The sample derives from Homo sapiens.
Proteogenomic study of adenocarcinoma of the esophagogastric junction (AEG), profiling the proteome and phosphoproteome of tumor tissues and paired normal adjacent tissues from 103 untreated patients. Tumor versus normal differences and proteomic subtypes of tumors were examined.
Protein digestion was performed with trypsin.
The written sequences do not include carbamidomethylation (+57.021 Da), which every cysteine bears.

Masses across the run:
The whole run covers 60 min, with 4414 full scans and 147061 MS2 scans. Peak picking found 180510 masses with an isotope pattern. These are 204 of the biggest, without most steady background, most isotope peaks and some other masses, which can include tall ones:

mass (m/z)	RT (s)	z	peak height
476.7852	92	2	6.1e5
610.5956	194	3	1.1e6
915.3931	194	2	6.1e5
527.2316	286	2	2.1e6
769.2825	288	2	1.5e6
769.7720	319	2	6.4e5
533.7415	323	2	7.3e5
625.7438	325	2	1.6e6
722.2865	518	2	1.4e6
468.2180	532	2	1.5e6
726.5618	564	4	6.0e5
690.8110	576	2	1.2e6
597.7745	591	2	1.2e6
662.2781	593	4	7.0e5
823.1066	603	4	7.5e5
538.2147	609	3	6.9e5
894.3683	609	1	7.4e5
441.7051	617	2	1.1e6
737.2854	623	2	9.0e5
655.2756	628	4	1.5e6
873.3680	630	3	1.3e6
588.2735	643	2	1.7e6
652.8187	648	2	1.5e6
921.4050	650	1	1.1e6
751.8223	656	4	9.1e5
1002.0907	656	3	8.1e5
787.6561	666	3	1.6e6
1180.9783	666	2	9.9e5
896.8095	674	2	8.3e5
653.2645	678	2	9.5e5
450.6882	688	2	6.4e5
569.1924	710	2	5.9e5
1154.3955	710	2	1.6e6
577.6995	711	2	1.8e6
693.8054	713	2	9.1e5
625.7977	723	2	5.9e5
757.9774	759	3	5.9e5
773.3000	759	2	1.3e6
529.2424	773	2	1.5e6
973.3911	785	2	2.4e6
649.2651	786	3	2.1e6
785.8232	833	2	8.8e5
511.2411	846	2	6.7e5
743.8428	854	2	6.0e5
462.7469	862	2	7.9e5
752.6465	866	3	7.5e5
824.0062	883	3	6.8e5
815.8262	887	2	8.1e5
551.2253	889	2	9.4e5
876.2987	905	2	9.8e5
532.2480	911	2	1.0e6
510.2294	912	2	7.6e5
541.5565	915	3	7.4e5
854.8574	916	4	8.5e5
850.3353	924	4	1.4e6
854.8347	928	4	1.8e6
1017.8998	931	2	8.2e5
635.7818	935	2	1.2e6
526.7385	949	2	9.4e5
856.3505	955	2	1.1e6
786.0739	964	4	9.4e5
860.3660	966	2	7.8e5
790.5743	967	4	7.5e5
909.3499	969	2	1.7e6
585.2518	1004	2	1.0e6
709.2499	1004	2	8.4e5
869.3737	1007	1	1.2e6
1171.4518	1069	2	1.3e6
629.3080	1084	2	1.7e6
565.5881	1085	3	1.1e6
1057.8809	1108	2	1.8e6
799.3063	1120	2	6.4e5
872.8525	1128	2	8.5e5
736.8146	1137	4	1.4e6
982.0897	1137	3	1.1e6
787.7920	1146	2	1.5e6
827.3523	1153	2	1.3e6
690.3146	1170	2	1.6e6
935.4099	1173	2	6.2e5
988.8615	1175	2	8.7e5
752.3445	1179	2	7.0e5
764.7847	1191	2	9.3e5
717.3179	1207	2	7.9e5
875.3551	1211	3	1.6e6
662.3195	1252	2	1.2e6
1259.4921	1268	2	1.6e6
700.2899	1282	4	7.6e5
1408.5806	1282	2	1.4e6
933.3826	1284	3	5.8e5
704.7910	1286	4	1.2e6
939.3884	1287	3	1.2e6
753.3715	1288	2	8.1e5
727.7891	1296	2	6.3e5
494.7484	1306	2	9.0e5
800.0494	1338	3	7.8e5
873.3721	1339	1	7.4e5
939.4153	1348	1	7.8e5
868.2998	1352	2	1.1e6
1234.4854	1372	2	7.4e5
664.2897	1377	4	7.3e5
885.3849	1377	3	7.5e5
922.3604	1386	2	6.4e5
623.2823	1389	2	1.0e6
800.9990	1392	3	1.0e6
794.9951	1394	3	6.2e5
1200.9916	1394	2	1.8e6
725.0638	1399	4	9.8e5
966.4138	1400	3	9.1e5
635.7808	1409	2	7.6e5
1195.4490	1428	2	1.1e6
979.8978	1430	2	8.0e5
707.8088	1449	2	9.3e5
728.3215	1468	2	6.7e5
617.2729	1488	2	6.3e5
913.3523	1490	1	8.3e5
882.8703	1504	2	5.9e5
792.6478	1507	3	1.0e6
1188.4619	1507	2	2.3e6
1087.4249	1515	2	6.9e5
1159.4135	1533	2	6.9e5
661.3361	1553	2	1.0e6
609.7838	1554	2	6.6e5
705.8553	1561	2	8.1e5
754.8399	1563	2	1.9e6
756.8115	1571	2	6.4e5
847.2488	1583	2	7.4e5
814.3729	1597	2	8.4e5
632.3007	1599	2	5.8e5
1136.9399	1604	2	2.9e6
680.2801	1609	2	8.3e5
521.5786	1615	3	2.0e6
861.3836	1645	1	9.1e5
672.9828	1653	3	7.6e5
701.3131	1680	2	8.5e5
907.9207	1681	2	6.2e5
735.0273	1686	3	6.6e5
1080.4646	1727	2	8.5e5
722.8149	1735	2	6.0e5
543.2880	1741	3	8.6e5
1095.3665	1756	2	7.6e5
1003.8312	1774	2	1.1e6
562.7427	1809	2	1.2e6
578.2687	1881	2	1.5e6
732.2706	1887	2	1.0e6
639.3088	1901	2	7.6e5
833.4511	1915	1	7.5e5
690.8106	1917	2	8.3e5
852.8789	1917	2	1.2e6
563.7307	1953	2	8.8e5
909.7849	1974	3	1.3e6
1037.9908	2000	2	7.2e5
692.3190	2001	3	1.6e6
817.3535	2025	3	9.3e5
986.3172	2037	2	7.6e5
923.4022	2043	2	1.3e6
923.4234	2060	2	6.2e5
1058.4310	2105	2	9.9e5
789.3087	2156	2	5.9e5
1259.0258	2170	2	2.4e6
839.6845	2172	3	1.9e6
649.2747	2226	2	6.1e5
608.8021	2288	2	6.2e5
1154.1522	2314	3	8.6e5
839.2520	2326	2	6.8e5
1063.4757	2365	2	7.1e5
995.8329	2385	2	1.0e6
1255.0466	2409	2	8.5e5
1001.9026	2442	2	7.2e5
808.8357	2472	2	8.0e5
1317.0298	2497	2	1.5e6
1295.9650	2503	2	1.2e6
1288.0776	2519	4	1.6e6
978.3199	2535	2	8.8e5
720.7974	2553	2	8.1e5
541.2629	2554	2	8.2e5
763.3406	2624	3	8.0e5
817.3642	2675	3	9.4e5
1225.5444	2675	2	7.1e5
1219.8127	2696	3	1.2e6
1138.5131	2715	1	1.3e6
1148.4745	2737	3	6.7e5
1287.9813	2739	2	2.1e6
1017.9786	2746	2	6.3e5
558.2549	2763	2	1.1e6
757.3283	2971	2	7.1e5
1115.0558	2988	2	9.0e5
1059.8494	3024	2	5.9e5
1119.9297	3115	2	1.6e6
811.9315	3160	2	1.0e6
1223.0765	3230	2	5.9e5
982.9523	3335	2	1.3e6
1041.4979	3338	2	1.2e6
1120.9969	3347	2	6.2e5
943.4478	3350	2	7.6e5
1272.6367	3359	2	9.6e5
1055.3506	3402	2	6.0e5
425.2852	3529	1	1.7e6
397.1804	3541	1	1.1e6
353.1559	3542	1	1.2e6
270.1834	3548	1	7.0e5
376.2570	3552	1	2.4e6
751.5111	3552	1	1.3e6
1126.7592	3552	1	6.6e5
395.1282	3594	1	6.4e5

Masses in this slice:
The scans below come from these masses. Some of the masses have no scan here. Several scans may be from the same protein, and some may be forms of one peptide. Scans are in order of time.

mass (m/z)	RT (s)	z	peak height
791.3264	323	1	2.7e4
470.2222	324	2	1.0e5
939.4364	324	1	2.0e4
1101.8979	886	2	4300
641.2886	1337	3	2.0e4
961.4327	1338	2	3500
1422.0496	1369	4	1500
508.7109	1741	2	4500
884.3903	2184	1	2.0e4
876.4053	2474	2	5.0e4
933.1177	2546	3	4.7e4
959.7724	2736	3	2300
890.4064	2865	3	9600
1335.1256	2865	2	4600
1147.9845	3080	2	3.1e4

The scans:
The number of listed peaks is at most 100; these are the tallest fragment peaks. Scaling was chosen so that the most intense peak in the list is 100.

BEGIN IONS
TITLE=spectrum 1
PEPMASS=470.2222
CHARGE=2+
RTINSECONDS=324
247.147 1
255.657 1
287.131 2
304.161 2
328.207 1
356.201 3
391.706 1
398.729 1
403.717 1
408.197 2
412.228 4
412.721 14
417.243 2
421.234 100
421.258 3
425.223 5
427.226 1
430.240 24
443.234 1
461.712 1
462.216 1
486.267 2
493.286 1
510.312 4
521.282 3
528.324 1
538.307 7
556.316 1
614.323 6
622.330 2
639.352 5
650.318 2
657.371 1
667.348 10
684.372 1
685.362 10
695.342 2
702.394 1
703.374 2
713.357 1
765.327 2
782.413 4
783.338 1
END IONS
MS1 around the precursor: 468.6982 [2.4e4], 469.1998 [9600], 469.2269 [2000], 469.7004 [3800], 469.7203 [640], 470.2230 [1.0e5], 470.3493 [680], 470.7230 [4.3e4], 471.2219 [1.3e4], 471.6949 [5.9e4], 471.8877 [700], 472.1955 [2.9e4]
Suggested sequence: RAQS(+79.97)IER [0.99]
Annotation: 421.234 [precursor-H3PO4++]; 667.348 [b6-H3PO4]; 685.362 [y6-H3PO4]; 538.307 [b5-H3PO4]; 614.323 [y5-H3PO4]; 425.223 [b4-H3PO4]; 356.201 [b3]; 417.243 [y3]; 765.327 [b6]; 287.131 [y2-NH3]; 486.267 [y4-H3PO4]; 304.161 [y2]; 328.207 [a3]; 462.216 [precursor-NH3++ 13C]; 783.338 [y6]; 461.712 [precursor-NH3++]

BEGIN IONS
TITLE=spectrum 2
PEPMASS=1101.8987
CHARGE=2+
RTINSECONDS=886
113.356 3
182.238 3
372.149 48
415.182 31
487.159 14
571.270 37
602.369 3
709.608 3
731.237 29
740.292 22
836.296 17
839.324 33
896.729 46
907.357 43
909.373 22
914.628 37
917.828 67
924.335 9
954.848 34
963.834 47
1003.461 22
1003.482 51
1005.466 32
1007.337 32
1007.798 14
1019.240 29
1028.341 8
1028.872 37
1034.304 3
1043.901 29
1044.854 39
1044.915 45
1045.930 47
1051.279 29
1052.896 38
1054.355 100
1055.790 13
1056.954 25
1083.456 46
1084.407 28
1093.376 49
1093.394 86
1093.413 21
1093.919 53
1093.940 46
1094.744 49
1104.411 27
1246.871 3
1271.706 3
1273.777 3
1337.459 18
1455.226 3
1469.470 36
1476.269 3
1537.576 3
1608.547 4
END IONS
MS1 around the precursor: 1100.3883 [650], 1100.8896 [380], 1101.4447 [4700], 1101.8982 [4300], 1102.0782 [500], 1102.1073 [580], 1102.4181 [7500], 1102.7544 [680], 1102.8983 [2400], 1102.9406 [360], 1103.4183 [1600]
Suggested sequence: LEGDRS(+79.97)EGSGQENENEDEE [0.35]; or LEGDRSEGS(+79.97)GQENENEDEE [0.25]
Annotation, assuming the first: 1093.394 [precursor-NH3++]; 963.834 [b17++]; 1052.896 [precursor-H3PO4++]; 954.848 [b17-H2O++]; 1007.337 [y8]; 415.182 [b4]; 924.335 [b8]

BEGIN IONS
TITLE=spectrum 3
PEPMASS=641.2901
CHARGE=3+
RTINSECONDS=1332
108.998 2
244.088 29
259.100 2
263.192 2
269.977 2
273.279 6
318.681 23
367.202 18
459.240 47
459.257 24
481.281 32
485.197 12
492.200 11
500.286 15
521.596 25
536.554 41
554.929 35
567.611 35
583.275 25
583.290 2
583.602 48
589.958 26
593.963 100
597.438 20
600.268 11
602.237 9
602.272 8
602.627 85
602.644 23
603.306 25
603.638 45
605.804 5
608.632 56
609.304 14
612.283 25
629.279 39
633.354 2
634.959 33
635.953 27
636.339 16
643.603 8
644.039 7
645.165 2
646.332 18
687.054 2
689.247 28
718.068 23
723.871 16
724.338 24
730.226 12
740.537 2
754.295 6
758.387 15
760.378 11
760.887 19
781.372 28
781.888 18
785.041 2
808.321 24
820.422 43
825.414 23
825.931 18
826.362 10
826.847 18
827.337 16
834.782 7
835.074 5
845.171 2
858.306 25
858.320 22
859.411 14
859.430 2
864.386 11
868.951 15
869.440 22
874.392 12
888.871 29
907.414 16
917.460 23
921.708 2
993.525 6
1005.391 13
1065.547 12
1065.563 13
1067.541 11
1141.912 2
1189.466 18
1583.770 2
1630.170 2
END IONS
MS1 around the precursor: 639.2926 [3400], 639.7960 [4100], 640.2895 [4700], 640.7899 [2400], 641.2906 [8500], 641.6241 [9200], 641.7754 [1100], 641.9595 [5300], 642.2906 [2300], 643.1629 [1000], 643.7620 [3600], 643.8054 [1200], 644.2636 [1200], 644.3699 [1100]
Suggested sequence: no confident match

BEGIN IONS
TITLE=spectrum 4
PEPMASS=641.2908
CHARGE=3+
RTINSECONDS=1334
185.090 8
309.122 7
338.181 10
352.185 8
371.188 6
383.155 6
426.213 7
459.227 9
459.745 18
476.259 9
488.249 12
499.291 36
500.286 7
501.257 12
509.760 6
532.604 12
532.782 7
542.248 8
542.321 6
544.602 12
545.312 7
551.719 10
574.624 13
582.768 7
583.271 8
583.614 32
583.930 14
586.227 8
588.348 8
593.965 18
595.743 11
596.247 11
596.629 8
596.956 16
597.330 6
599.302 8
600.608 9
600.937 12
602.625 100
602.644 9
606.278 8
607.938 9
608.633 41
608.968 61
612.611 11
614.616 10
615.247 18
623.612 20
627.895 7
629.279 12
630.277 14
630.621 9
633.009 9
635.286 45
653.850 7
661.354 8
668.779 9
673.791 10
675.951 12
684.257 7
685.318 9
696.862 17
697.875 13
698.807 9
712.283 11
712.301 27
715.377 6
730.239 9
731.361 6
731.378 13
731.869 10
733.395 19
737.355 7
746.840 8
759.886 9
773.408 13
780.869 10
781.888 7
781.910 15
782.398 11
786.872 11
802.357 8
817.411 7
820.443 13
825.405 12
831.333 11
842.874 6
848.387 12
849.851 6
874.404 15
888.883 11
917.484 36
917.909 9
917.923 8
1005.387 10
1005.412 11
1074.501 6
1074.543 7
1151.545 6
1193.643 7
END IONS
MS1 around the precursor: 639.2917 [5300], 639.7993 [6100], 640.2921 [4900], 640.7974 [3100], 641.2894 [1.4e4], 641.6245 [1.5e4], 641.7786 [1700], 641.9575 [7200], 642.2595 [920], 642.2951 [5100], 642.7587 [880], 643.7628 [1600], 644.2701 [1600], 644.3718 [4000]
Suggested sequence: SSSTS(+79.97)AEKFPSPHPSPAK [0.95]
Annotation: 608.968 [precursor-H3PO4+++ 13C]; 635.286 [precursor-H2O+++]; 608.633 [precursor-H3PO4+++]; 499.291 [y5]; 917.484 [y9]; 712.301 [b13++]; 733.395 [y7]; 696.862 [y13++]; 874.404 [y16++]; 781.910 [y15-H3PO4++]; 731.378 [y14-H3PO4++]; 820.443 [y8]; 825.405 [y16-H3PO4++]; 551.719 [b10++]; 1005.387 [b9]; 730.239 [b7]; 661.354 [y12++]; 586.227 [b11-H2O++]; 583.271 [y16+++]; 917.923 [y17++]; 532.782 [y10++]; 715.377 [y7-H2O]

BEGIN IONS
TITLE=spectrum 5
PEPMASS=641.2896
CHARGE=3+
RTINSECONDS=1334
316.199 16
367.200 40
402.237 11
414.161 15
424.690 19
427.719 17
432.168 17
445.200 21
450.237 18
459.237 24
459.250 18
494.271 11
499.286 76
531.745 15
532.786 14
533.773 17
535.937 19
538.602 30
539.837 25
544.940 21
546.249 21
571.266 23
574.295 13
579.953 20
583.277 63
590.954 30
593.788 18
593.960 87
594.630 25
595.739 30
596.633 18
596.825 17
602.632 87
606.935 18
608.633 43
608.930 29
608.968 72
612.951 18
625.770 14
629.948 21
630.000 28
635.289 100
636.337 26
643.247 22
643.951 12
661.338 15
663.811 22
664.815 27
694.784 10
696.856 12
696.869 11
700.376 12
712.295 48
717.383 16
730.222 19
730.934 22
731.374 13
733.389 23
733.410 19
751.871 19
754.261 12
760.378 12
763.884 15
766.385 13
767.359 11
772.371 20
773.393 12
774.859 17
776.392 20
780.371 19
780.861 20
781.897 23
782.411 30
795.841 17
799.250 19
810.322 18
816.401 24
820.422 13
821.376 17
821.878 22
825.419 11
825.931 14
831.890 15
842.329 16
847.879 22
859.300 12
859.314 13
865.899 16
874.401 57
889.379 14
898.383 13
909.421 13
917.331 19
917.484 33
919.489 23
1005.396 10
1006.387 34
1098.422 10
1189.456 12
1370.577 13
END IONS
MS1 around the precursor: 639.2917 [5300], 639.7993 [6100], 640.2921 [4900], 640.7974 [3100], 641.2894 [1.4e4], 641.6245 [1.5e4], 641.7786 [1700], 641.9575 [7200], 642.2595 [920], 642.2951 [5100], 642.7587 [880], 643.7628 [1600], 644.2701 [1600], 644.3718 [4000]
Same precursor as scan 4 and at about the same time. Shared peaks include that scan's b9, b13++, y5, y7, y9, y10++, y13++ and y16++.
Suggested sequence: SSSTS(+79.97)AEKFPSPHPSPAK [0.95]
Annotation: 635.289 [precursor-H2O+++]; 499.286 [y5]; 608.968 [precursor-H3PO4+++ 13C]; 874.401 [y16++]; 712.295 [b13++]; 608.633 [precursor-H3PO4+++]; 367.200 [y7++]; 917.484 [y9]; 636.337 [y6]; 781.897 [y15-H3PO4++]; 733.389 [y7]; 821.878 [y15-H2O++]; 546.249 [b11-H3PO4++]; 780.371 [y14++]; 730.222 [b7]; 459.250 [y9++]; 450.237 [y9-H2O++]; 596.825 [y11++]; 432.168 [b5-H3PO4]; 795.841 [b15-NH3++]; 865.899 [y16-NH3++]; 661.338 [y12++]; 532.786 [y10++]; 731.374 [y14-H3PO4++]; 909.421 [y17-NH3++]; 820.422 [y8]; 1189.456 [b11]; 402.237 [y4]; 696.869 [y13++]; 825.419 [y16-H3PO4++]; 1005.396 [b9]

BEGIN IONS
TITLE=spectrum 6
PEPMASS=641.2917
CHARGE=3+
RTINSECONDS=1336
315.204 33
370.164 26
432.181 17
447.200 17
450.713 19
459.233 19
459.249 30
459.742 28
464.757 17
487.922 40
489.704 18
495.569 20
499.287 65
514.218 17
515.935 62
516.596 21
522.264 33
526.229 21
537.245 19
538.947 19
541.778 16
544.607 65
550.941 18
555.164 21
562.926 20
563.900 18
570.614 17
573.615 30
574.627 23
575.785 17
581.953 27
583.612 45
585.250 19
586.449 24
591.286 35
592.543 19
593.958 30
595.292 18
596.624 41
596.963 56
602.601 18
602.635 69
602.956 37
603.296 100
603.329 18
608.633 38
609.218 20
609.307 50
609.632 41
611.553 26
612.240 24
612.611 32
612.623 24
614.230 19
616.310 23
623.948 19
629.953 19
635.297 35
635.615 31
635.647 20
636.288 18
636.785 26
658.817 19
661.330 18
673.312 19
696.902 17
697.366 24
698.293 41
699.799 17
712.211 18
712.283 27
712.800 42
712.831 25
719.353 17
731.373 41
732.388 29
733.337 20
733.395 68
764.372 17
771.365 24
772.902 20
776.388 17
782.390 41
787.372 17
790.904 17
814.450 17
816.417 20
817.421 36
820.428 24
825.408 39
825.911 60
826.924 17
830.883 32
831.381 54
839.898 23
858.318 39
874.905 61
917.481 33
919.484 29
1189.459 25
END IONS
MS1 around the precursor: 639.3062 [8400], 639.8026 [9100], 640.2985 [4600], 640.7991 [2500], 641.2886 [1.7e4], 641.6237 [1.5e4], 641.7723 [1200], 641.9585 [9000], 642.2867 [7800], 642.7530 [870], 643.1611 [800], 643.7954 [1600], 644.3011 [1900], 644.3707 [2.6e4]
The same precursor as scan 4 and at about the same time. Shared peaks include scan 4's y5, y7, y8 and y9.
Suggested sequence: SSSTS(+79.97)AEKFPSPHPSPAK [0.50]; or SSS(+79.97)TSAEKFPSPHPSPAK [0.15]
Annotation, assuming the first: 733.395 [y7]; 499.287 [y5]; 825.911 [y16-H3PO4++ 13C]; 831.381 [y15++ 13C]; 731.373 [y14-H3PO4++]; 858.318 [b8]; 825.408 [y16-H3PO4++]; 608.633 [precursor-H3PO4+++]; 635.297 [precursor-H2O+++]; 315.204 [y3]; 917.481 [y9]; 830.883 [y15++]; 635.615 [precursor-NH3+++]; 459.249 [y9++]; 1189.459 [b11]; 820.428 [y8]; 771.365 [y14-H2O++]; 712.211 [b7-H2O]

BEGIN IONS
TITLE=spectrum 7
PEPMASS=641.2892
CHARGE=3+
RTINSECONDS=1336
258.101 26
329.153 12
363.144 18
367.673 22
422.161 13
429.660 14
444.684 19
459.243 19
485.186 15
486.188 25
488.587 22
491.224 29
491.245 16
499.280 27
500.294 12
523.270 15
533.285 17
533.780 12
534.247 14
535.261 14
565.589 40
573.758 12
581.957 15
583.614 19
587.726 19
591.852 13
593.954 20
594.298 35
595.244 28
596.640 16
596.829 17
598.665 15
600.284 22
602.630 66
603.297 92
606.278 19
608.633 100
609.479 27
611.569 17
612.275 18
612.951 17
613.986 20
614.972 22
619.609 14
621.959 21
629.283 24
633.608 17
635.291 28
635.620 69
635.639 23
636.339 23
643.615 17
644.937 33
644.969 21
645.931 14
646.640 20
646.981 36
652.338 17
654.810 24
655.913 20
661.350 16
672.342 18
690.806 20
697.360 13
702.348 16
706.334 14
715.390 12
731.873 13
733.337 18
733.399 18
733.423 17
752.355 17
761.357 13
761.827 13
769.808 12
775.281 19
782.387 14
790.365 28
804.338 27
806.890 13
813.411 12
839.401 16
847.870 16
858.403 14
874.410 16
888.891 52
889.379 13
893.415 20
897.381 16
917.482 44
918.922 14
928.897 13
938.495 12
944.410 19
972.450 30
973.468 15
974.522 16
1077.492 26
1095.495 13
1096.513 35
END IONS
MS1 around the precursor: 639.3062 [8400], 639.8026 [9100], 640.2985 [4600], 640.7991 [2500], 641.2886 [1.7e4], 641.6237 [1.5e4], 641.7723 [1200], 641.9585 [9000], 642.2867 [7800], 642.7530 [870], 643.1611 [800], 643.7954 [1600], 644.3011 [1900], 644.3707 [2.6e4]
Suggested sequence: SSSTS(+79.97)AEKFPSPHPSPAK [0.30]; or SSS(+79.97)TSAEKFPSPHPSPAK [0.25]; or SSST(+79.97)SAEKFPSPHPSPAK [0.20]; or SS(+79.97)STSAEKFPSPHPSPAK [0.10]
Annotation, assuming the first: 608.633 [precursor-H3PO4+++]; 635.620 [precursor-NH3+++]; 917.482 [y9]; 595.244 [b11++]; 635.291 [precursor-H2O+++]; 804.338 [b15++]; 499.280 [y5]; 636.339 [y6]; 459.243 [y9++]; 733.399 [y7]; 596.829 [y11++]; 652.338 [y12-H2O++]; 661.350 [y12++]; 839.401 [b17-H3PO4++]; 874.410 [y16++]; 429.660 [b8++]; 715.390 [y7-H2O]

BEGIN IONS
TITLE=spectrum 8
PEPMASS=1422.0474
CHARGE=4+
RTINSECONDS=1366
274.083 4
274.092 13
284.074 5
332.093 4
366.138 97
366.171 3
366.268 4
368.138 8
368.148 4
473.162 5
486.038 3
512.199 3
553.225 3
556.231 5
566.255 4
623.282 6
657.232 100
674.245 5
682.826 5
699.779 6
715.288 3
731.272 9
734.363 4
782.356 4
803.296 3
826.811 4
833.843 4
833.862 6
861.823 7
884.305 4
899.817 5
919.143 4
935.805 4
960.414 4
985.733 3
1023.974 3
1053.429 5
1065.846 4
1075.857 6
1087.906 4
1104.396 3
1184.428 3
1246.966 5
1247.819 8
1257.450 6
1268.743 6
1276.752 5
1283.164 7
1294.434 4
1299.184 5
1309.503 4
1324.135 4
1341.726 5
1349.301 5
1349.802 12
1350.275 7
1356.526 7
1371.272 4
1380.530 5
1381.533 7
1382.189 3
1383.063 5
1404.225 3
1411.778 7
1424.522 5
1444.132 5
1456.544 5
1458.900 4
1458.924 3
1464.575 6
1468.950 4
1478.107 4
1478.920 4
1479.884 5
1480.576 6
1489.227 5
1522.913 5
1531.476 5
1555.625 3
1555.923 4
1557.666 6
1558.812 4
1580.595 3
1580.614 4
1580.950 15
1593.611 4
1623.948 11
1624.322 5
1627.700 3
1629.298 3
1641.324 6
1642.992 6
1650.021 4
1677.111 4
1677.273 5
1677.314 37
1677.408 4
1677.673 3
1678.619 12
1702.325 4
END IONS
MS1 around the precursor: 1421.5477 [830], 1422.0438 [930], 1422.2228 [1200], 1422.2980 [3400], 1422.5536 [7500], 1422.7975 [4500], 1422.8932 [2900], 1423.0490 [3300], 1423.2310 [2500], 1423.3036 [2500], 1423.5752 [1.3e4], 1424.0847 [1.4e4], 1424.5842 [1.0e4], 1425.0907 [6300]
Suggested sequence: no peptide assigned

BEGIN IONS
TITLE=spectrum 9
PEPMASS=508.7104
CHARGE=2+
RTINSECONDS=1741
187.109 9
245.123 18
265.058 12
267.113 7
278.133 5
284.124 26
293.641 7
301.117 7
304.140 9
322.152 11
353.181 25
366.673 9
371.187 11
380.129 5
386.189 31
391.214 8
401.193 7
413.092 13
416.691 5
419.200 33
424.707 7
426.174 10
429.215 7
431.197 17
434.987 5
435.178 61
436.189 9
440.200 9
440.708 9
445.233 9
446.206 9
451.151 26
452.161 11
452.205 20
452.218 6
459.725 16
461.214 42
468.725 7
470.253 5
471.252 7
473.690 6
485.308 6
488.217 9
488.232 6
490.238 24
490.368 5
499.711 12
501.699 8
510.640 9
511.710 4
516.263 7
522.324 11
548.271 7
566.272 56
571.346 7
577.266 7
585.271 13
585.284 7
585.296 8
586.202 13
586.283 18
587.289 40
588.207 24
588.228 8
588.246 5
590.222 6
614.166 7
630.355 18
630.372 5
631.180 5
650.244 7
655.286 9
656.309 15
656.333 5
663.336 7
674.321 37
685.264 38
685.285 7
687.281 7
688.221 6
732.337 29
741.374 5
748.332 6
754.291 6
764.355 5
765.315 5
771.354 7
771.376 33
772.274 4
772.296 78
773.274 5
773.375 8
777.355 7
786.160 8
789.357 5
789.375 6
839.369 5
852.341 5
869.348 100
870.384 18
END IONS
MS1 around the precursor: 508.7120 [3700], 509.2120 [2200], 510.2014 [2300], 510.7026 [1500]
Suggested sequence: FPSPHPS(+79.97)PA [0.99]
Annotation: 869.348 [y8]; 772.296 [y7]; 435.178 [y8++]; 566.272 [b5]; 587.289 [y6-H3PO4]; 685.264 [y6]; 674.321 [y7-H3PO4]; 771.376 [y8-H3PO4]; 419.200 [internal-PSPH]; 386.189 [y8-H3PO4++]; 732.337 [b7-H3PO4]; 451.151 [y4]; 353.181 [y4-H3PO4]; 490.238 [y5-H3PO4]; 459.725 [precursor-H3PO4++]; 499.711 [precursor-H2O++]; 265.058 [internal-PS(+79.97)]; 322.152 [internal-SPH]; 426.174 [y8-H2O++]; 187.109 [y2]; 304.140 [internal-SPH-H2O]; 366.673 [b7-H3PO4++]; 588.228 [y5]; 548.271 [b5-H2O]; 663.336 [b6]; 429.215 [b4]; 754.291 [y7-H2O]

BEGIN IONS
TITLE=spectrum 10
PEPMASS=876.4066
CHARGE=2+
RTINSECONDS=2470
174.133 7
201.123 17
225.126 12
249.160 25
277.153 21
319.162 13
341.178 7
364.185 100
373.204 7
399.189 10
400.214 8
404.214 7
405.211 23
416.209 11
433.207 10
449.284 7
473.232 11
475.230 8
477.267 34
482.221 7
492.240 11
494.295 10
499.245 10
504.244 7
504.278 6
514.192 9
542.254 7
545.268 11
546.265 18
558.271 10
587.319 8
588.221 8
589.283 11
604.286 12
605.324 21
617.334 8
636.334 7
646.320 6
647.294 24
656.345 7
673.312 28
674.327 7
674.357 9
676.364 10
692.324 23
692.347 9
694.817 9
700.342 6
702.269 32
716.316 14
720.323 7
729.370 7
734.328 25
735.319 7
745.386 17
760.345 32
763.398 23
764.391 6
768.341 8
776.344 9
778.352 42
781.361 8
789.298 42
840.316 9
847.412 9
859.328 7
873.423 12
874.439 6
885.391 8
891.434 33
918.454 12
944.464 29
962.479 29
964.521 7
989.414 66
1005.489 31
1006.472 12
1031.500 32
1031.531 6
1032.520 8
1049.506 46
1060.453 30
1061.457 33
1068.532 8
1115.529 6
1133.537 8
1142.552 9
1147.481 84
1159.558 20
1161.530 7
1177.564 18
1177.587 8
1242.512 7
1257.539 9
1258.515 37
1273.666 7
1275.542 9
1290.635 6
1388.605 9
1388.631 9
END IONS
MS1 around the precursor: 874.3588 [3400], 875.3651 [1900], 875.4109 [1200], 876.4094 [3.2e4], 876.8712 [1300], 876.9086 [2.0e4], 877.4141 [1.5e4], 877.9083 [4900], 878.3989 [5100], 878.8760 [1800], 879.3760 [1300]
Suggested sequence: TVYLQSALSSSTS(+79.97)AEK [0.95]
Annotation: 364.185 [b3]; 1147.481 [y11]; 989.414 [y9]; 1049.506 [y11-H3PO4]; 789.298 [y7]; 778.352 [y8-H3PO4]; 1258.515 [y12-NH3]; 477.267 [b4]; 1061.457 [y10 13C]; 891.434 [y9-H3PO4]; 702.269 [y6]; 1060.453 [y10]; 962.479 [y10-H3PO4]; 249.160 [internal-YL-CO]; 405.211 [internal-YLQ]; 763.398 [b7]; 277.153 [internal-YL]; 605.324 [b5]; 1177.564 [y12-H3PO4]; 745.386 [b7-H2O]; 201.123 [b2]; 604.286 [y6-H3PO4]; 589.283 [y12-H3PO4++]; 416.209 [y4-H3PO4]; 492.240 [internal-YLQS]; 1257.539 [y12-H2O]; 1388.631 [y13]; 674.357 [b6-H2O]; 514.192 [y4]; 1275.542 [y12]; 776.344 [y14++]; 1388.605 [b13-NH3]; 694.817 [y13++]; 587.319 [b5-H2O]; 1032.520 [b10-H2O]; 400.214 [internal-LQSA]; 1290.635 [y13-H3PO4]; 504.278 [internal-VYLQ]

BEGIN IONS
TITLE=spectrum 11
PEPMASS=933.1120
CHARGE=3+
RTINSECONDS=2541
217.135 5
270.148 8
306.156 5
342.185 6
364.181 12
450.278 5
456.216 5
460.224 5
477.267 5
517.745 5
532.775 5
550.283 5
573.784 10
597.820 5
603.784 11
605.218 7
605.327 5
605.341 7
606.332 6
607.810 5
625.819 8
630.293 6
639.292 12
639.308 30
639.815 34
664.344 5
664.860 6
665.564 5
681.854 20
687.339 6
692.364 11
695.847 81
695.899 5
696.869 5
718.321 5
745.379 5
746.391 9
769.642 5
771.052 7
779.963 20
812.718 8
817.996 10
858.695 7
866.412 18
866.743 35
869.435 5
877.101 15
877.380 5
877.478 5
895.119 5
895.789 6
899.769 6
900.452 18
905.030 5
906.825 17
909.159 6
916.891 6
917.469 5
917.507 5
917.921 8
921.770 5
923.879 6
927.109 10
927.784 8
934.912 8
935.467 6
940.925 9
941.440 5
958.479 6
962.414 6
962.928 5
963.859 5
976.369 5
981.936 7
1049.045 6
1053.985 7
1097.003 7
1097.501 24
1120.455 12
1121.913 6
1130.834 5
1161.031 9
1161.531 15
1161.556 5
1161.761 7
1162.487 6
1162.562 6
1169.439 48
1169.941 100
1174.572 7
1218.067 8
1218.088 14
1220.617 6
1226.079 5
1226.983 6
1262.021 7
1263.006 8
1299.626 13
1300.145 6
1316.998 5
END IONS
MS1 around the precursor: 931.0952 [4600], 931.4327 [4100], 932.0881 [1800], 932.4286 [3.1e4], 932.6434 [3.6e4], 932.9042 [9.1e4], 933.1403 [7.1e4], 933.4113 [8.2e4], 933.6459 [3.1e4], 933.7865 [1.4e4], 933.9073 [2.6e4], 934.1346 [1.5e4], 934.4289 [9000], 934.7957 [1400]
Suggested sequence: TVYLQSALSSSTS(+79.97)AEKFPSPHPSPAK [0.20]; or TVYLQSALSSS(+79.97)TSAEKFPSPHPSPAK [0.20]; or TVYLQSALSS(+79.97)STSAEKFPSPHPSPAK [0.20]; or TVYLQSALS(+79.97)SSTSAEKFPSPHPSPAK [0.10]
Annotation, assuming the first: 866.743 [y24+++ 13C]; 900.452 [precursor-H3PO4+++]; 866.412 [y24+++]; 1161.531 [y22++ 13C]; 1299.626 [y25-H3PO4++]; 364.181 [b3]; 692.364 [b6]; 927.109 [precursor-H2O+++]; 940.925 [b17++]; 1161.031 [y22++]; 917.921 [y17++]; 1097.003 [y21++]; 1220.617 [b12-H2O]; 605.327 [b5]; 477.267 [b4]; 917.469 [y9]; 532.775 [y10++]; 696.869 [y13++]; 745.379 [b7-H2O]

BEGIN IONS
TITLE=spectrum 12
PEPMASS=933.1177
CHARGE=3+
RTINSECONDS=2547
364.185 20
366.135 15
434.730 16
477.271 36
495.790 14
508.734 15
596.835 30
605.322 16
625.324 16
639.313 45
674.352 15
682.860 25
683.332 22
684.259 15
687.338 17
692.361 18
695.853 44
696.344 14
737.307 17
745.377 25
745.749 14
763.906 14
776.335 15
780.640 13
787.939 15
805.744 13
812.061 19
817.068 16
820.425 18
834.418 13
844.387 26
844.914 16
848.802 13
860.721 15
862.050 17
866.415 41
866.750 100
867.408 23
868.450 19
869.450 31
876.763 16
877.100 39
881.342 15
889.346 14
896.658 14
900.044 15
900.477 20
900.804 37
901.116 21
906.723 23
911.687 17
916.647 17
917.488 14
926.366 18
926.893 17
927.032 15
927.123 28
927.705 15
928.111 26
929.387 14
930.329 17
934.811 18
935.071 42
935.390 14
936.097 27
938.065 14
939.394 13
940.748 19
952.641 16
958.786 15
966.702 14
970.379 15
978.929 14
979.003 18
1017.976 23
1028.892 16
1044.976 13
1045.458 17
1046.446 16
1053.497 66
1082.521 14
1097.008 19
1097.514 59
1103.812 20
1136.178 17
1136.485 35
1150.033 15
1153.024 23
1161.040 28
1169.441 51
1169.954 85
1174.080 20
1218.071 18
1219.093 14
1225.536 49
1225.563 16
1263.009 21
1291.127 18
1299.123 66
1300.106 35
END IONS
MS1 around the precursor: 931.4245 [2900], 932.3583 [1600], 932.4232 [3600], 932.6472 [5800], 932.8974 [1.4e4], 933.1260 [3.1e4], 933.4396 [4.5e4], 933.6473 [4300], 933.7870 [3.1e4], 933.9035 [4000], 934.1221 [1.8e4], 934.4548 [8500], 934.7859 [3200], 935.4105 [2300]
Suggested sequence: TVYLQSALS(+79.97)SSTSAEKFPSPHPSPAK [0.30]; or TVYLQSALSS(+79.97)STSAEKFPSPHPSPAK [0.20]; or TVYLQSALSSSTS(+79.97)AEKFPSPHPSPAK [0.15]; or TVYLQSALSSS(+79.97)TSAEKFPSPHPSPAK [0.10]
Annotation, assuming the first: 866.750 [y24+++ 13C]; 1053.497 [y20++]; 1299.123 [y24++]; 866.415 [y24+++]; 900.804 [precursor-H3PO4+++ 13C]; 477.271 [b4]; 596.835 [y11++]; 927.123 [precursor-H2O+++]; 1161.040 [y22++]; 745.377 [b7-H2O]; 1017.976 [y19++]; 867.408 [b16++]; 364.185 [b3]; 900.477 [precursor-H3PO4+++]; 812.061 [y23+++]; 1097.008 [y21++]; 692.361 [b6]; 820.425 [y8]; 605.322 [b5]; 1150.033 [b21++]; 674.352 [b6-H2O]; 917.488 [y9]; 834.418 [y16++]; 1044.976 [y20-NH3++]

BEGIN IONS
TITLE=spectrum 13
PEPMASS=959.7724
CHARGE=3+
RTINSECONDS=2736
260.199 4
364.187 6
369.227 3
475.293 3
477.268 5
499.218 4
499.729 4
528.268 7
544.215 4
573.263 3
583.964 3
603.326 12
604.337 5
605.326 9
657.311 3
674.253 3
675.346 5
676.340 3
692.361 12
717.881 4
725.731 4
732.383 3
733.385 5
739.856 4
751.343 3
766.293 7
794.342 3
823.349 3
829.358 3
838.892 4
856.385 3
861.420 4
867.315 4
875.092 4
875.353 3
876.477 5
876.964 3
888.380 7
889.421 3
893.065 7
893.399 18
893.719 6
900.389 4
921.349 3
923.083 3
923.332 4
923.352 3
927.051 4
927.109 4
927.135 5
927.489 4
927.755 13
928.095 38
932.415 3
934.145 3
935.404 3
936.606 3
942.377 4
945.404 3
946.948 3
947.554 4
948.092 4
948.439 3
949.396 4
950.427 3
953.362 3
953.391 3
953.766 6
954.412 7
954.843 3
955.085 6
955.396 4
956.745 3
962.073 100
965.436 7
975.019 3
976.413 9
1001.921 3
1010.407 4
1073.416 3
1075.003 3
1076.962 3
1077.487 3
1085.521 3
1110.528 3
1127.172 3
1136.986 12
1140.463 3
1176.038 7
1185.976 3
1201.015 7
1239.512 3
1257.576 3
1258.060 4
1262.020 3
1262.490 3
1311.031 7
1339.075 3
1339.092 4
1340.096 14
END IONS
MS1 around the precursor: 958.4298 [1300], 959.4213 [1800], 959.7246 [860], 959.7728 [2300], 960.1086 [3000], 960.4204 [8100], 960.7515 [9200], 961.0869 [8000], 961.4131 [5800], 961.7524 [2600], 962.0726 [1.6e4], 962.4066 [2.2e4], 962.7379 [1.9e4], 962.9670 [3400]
Suggested sequence: TVYLQSALSSSTS(+79.97)AEKFPS(+79.97)PHPSPAK [0.20]; or TVYLQSALSS(+79.97)STSAEKFPS(+79.97)PHPSPAK [0.15]; or TVYLQSALSSS(+79.97)TSAEKFPS(+79.97)PHPSPAK [0.15]; or TVYLQSALS(+79.97)SSTSAEKFPS(+79.97)PHPSPAK [0.15]
Annotation, assuming the first: 893.399 [y24+++ 13C]; 1136.986 [y21++]; 692.361 [b6]; 605.326 [b5]; 1201.015 [y22++]; 893.065 [y24+++]; 953.766 [precursor-H2O+++]; 364.187 [b3]; 477.268 [b4]; 876.477 [b8]; 675.346 [b6-NH3]; 733.385 [y7]; 499.218 [y9++]; 900.389 [y8]; 949.396 [y17-NH3++]; 1339.092 [y24++]; 927.109 [precursor-H3PO4+++]; 1257.576 [y23++]; 932.415 [b17-NH3++]

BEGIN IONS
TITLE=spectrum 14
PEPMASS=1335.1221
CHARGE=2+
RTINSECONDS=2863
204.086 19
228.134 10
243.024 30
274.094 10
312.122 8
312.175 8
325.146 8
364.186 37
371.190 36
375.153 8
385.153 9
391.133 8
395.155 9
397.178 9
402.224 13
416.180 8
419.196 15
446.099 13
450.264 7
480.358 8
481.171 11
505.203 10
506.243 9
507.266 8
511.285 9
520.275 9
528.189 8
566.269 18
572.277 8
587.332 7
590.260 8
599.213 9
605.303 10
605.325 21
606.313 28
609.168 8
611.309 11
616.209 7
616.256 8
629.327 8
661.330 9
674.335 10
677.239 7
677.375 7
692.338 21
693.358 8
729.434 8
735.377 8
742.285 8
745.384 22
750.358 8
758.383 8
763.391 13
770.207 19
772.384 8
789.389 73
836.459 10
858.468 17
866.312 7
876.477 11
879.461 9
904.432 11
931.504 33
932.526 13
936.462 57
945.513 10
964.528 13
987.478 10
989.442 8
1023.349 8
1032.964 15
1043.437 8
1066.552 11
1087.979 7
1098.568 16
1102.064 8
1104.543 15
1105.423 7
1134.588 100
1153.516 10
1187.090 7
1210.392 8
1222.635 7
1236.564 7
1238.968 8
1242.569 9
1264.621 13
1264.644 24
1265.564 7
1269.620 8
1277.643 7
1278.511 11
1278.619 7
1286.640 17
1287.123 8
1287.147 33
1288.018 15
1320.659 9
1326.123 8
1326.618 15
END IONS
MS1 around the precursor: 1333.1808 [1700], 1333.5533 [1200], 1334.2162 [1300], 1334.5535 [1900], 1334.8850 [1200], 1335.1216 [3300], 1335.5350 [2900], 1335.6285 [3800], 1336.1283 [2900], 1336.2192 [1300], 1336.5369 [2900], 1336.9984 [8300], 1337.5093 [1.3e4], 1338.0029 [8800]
Suggested sequence: TVYLQSALSSSTS(+79.97)AEKFPSPHPSPA [0.35]; or TVYLQSALS(+79.97)SSTSAEKFPSPHPSPA [0.20]; or TVYLQSALSSS(+79.97)TSAEKFPSPHPSPA [0.15]; or TVYLQSALSS(+79.97)STSAEKFPSPHPSPA [0.15]
Annotation, assuming the first: 789.389 [y8]; 936.462 [y9]; 364.186 [b3]; 371.190 [y4]; 745.384 [b7-H2O]; 692.338 [y7]; 605.325 [b5]; 858.468 [b8-H2O]; 1032.964 [b19++]; 1104.543 [y22-H3PO4++]; 1326.618 [precursor-NH3++]; 763.391 [b7]; 1264.621 [y12]; 876.477 [b8]; 605.303 [y6]; 945.513 [b9-H2O]; 1153.516 [y22++]; 674.335 [y7-H2O]; 1326.123 [precursor-H2O++]; 989.442 [y19++]; 1087.979 [y21-H2O++]

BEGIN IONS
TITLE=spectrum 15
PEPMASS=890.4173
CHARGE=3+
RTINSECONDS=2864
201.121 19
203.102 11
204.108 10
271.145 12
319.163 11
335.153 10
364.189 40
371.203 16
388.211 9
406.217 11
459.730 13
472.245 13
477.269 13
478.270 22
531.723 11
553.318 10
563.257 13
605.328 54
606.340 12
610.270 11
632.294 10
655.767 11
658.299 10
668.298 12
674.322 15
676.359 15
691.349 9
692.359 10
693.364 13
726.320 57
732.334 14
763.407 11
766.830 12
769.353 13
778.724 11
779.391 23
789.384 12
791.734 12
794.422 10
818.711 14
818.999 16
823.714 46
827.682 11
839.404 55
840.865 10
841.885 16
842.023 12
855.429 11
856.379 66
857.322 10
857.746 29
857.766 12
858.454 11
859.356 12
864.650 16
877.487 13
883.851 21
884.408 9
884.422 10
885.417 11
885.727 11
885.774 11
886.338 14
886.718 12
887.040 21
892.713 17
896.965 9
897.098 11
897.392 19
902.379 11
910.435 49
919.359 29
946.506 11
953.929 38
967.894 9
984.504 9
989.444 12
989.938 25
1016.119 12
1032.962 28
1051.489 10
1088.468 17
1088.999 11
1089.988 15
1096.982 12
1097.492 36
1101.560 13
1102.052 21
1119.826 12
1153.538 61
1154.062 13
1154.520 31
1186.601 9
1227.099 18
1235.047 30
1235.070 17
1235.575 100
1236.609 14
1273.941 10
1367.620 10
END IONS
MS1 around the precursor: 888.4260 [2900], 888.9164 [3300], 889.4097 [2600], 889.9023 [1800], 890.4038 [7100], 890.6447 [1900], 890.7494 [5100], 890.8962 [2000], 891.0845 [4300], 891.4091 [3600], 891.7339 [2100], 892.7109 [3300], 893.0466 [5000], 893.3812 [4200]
Suggested sequence: TVYLQSALSSSTSAEKFPS(+79.97)PHPSPA [0.40]; or TVYLQSALSSSTSAEKFPSPHPS(+79.97)PA [0.10]; or TVYLQSALSSSTS(+79.97)AEKFPSPHPSPA [0.05]
Annotation, assuming the first: 1153.538 [y22++]; 605.328 [b5]; 823.714 [y23+++]; 364.189 [b3]; 953.929 [y18++]; 1032.962 [b19++]; 989.938 [y19++ 13C]; 201.121 [b2]; 897.392 [y17++]; 1235.070 [y23++]; 1088.468 [y21-NH3++]; 674.322 [y7-H3PO4]; 459.730 [y9-H3PO4++]; 477.269 [b4]; 1096.982 [y21++]; 857.766 [precursor-H3PO4+++]; 766.830 [y14++]; 989.444 [y19++]; 946.506 [b9-NH3]; 763.407 [b7]; 884.422 [precursor-H2O+++]; 692.359 [b6]

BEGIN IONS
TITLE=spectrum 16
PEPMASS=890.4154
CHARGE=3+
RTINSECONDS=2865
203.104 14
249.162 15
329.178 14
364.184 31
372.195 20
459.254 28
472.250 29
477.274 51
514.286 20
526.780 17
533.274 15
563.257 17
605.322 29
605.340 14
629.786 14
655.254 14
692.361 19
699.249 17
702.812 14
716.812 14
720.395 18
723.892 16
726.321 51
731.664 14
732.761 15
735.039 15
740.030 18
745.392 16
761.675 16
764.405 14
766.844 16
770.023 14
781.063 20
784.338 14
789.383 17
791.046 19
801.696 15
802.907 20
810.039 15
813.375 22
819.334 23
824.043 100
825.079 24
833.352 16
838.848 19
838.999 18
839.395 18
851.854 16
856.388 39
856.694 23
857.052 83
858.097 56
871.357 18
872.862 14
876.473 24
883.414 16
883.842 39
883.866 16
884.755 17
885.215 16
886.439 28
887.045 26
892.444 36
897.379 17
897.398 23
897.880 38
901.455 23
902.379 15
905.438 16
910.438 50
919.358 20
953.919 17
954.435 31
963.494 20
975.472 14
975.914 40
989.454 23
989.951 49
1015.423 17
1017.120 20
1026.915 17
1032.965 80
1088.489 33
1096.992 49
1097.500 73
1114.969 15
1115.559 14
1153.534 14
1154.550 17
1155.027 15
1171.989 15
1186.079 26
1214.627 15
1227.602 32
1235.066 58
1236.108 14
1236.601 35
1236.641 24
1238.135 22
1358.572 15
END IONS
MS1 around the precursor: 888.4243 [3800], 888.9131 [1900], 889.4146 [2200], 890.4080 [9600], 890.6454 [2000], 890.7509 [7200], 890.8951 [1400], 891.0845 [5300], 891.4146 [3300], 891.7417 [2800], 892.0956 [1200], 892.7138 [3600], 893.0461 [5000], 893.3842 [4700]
Suggested sequence: TVYLQSALSSSTS(+79.97)AEKFPSPHPSPA [0.25]; or TVYLQSALSSSTSAEKFPS(+79.97)PHPSPA [0.15]; or TVYLQSALSSS(+79.97)TSAEKFPSPHPSPA [0.10]; or TVYLQSALSSST(+79.97)SAEKFPSPHPSPA [0.10]
Annotation, assuming the first: 1032.965 [b19++]; 1097.500 [y21++ 13C]; 1235.066 [y23++]; 477.274 [b4]; 989.951 [b18++ 13C]; 1096.992 [y21++]; 1088.489 [y21-NH3++]; 364.184 [b3]; 605.322 [b5]; 459.254 [b4-H2O]; 1186.079 [y23-H3PO4++]; 876.473 [b8]; 897.398 [y17++]; 989.454 [b18++]; 963.494 [b9]; 692.361 [b6]; 953.919 [y18++]; 884.755 [precursor-NH3+++]; 789.383 [y8]; 745.392 [b7-H2O]; 766.844 [y14++]; 1153.534 [y22++]; 329.178 [internal-LQS]

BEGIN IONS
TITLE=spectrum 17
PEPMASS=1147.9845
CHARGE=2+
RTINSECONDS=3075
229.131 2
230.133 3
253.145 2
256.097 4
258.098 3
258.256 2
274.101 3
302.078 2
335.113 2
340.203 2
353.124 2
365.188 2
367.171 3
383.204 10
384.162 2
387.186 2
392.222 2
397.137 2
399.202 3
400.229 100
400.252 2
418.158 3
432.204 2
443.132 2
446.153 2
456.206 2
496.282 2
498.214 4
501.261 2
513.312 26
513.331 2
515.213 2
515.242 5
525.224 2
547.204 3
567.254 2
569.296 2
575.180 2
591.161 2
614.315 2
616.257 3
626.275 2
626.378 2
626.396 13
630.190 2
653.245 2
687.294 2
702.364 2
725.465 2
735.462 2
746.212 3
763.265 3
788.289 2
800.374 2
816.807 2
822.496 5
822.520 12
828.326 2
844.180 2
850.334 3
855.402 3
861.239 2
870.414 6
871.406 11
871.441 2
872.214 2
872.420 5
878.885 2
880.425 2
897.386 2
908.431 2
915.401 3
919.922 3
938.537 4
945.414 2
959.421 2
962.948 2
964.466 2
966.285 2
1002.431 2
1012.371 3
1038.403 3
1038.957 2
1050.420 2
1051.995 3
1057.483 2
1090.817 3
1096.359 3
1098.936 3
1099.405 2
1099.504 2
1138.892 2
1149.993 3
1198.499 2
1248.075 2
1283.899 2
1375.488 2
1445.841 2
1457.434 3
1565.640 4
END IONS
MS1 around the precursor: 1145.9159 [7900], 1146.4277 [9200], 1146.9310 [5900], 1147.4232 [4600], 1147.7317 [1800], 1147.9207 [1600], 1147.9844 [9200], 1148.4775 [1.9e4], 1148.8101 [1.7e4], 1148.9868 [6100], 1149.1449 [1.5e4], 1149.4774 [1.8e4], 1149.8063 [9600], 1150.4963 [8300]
Suggested sequence: DSALQDTDDS(+79.97)DDDPVLIPGAR [0.65]; or DSALQDT(+79.97)DDSDDDPVLIPGAR [0.25]
Annotation, assuming the first: 400.229 [y4]; 513.312 [y5]; 626.396 [y6]; 822.520 [y8]; 383.204 [y4-NH3]; 515.242 [b5]; 498.214 [b5-NH3]; 274.101 [b3]; 828.326 [b8-H2O]; 229.131 [y2-NH3]; 387.186 [b4]; 1002.431 [y18-H2O++]; 725.465 [y7]; 496.282 [y5-NH3]

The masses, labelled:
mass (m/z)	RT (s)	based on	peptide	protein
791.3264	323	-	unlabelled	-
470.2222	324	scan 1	RAQS(+79.97)IER	EI24
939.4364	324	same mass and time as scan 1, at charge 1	RAQS(+79.97)IER	EI24
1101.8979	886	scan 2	LEGDRS(+79.97)EGSGQENENEDEE (only a guess)	DCAF6, if the peptide is right
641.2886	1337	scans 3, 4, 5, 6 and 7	SSSTS(+79.97)AEKFPSPHPSPAK	EI24
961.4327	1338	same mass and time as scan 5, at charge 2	SSSTS(+79.97)AEKFPSPHPSPAK	EI24
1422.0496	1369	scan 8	unlabelled	-
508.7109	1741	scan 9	FPSPHPS(+79.97)PA	EI24
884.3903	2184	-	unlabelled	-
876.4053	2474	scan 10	TVYLQSALSSSTS(+79.97)AEK	EI24
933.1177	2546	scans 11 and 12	TVYLQSALS(+79.97)SSTSAEKFPSPHPSPAK (only a guess)	EI24, if the peptide is right
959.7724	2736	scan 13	TVYLQSALSSSTS(+79.97)AEKFPS(+79.97)PHPSPAK (only a guess)	EI24, if the peptide is right
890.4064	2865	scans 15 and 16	TVYLQSALSSSTSAEKFPS(+79.97)PHPSPA (only a guess)	EI24, if the peptide is right
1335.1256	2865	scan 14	TVYLQSALSSSTS(+79.97)AEKFPSPHPSPA (site uncertain)	EI24
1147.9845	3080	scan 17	DSALQDTDDS(+79.97)DDDPVLIPGAR (site uncertain)	DCAF6

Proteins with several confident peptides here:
- Scans 1, 4, 5, 7, 9, 10 and 14: 5 peptides of Etoposide-induced protein 2.4 homolog (EI24, O14681). These scans cover residues 53-59 and 308-333 of its 340 residues. Scans 6, 11, 12, 13, 15 and 16 may belong here too.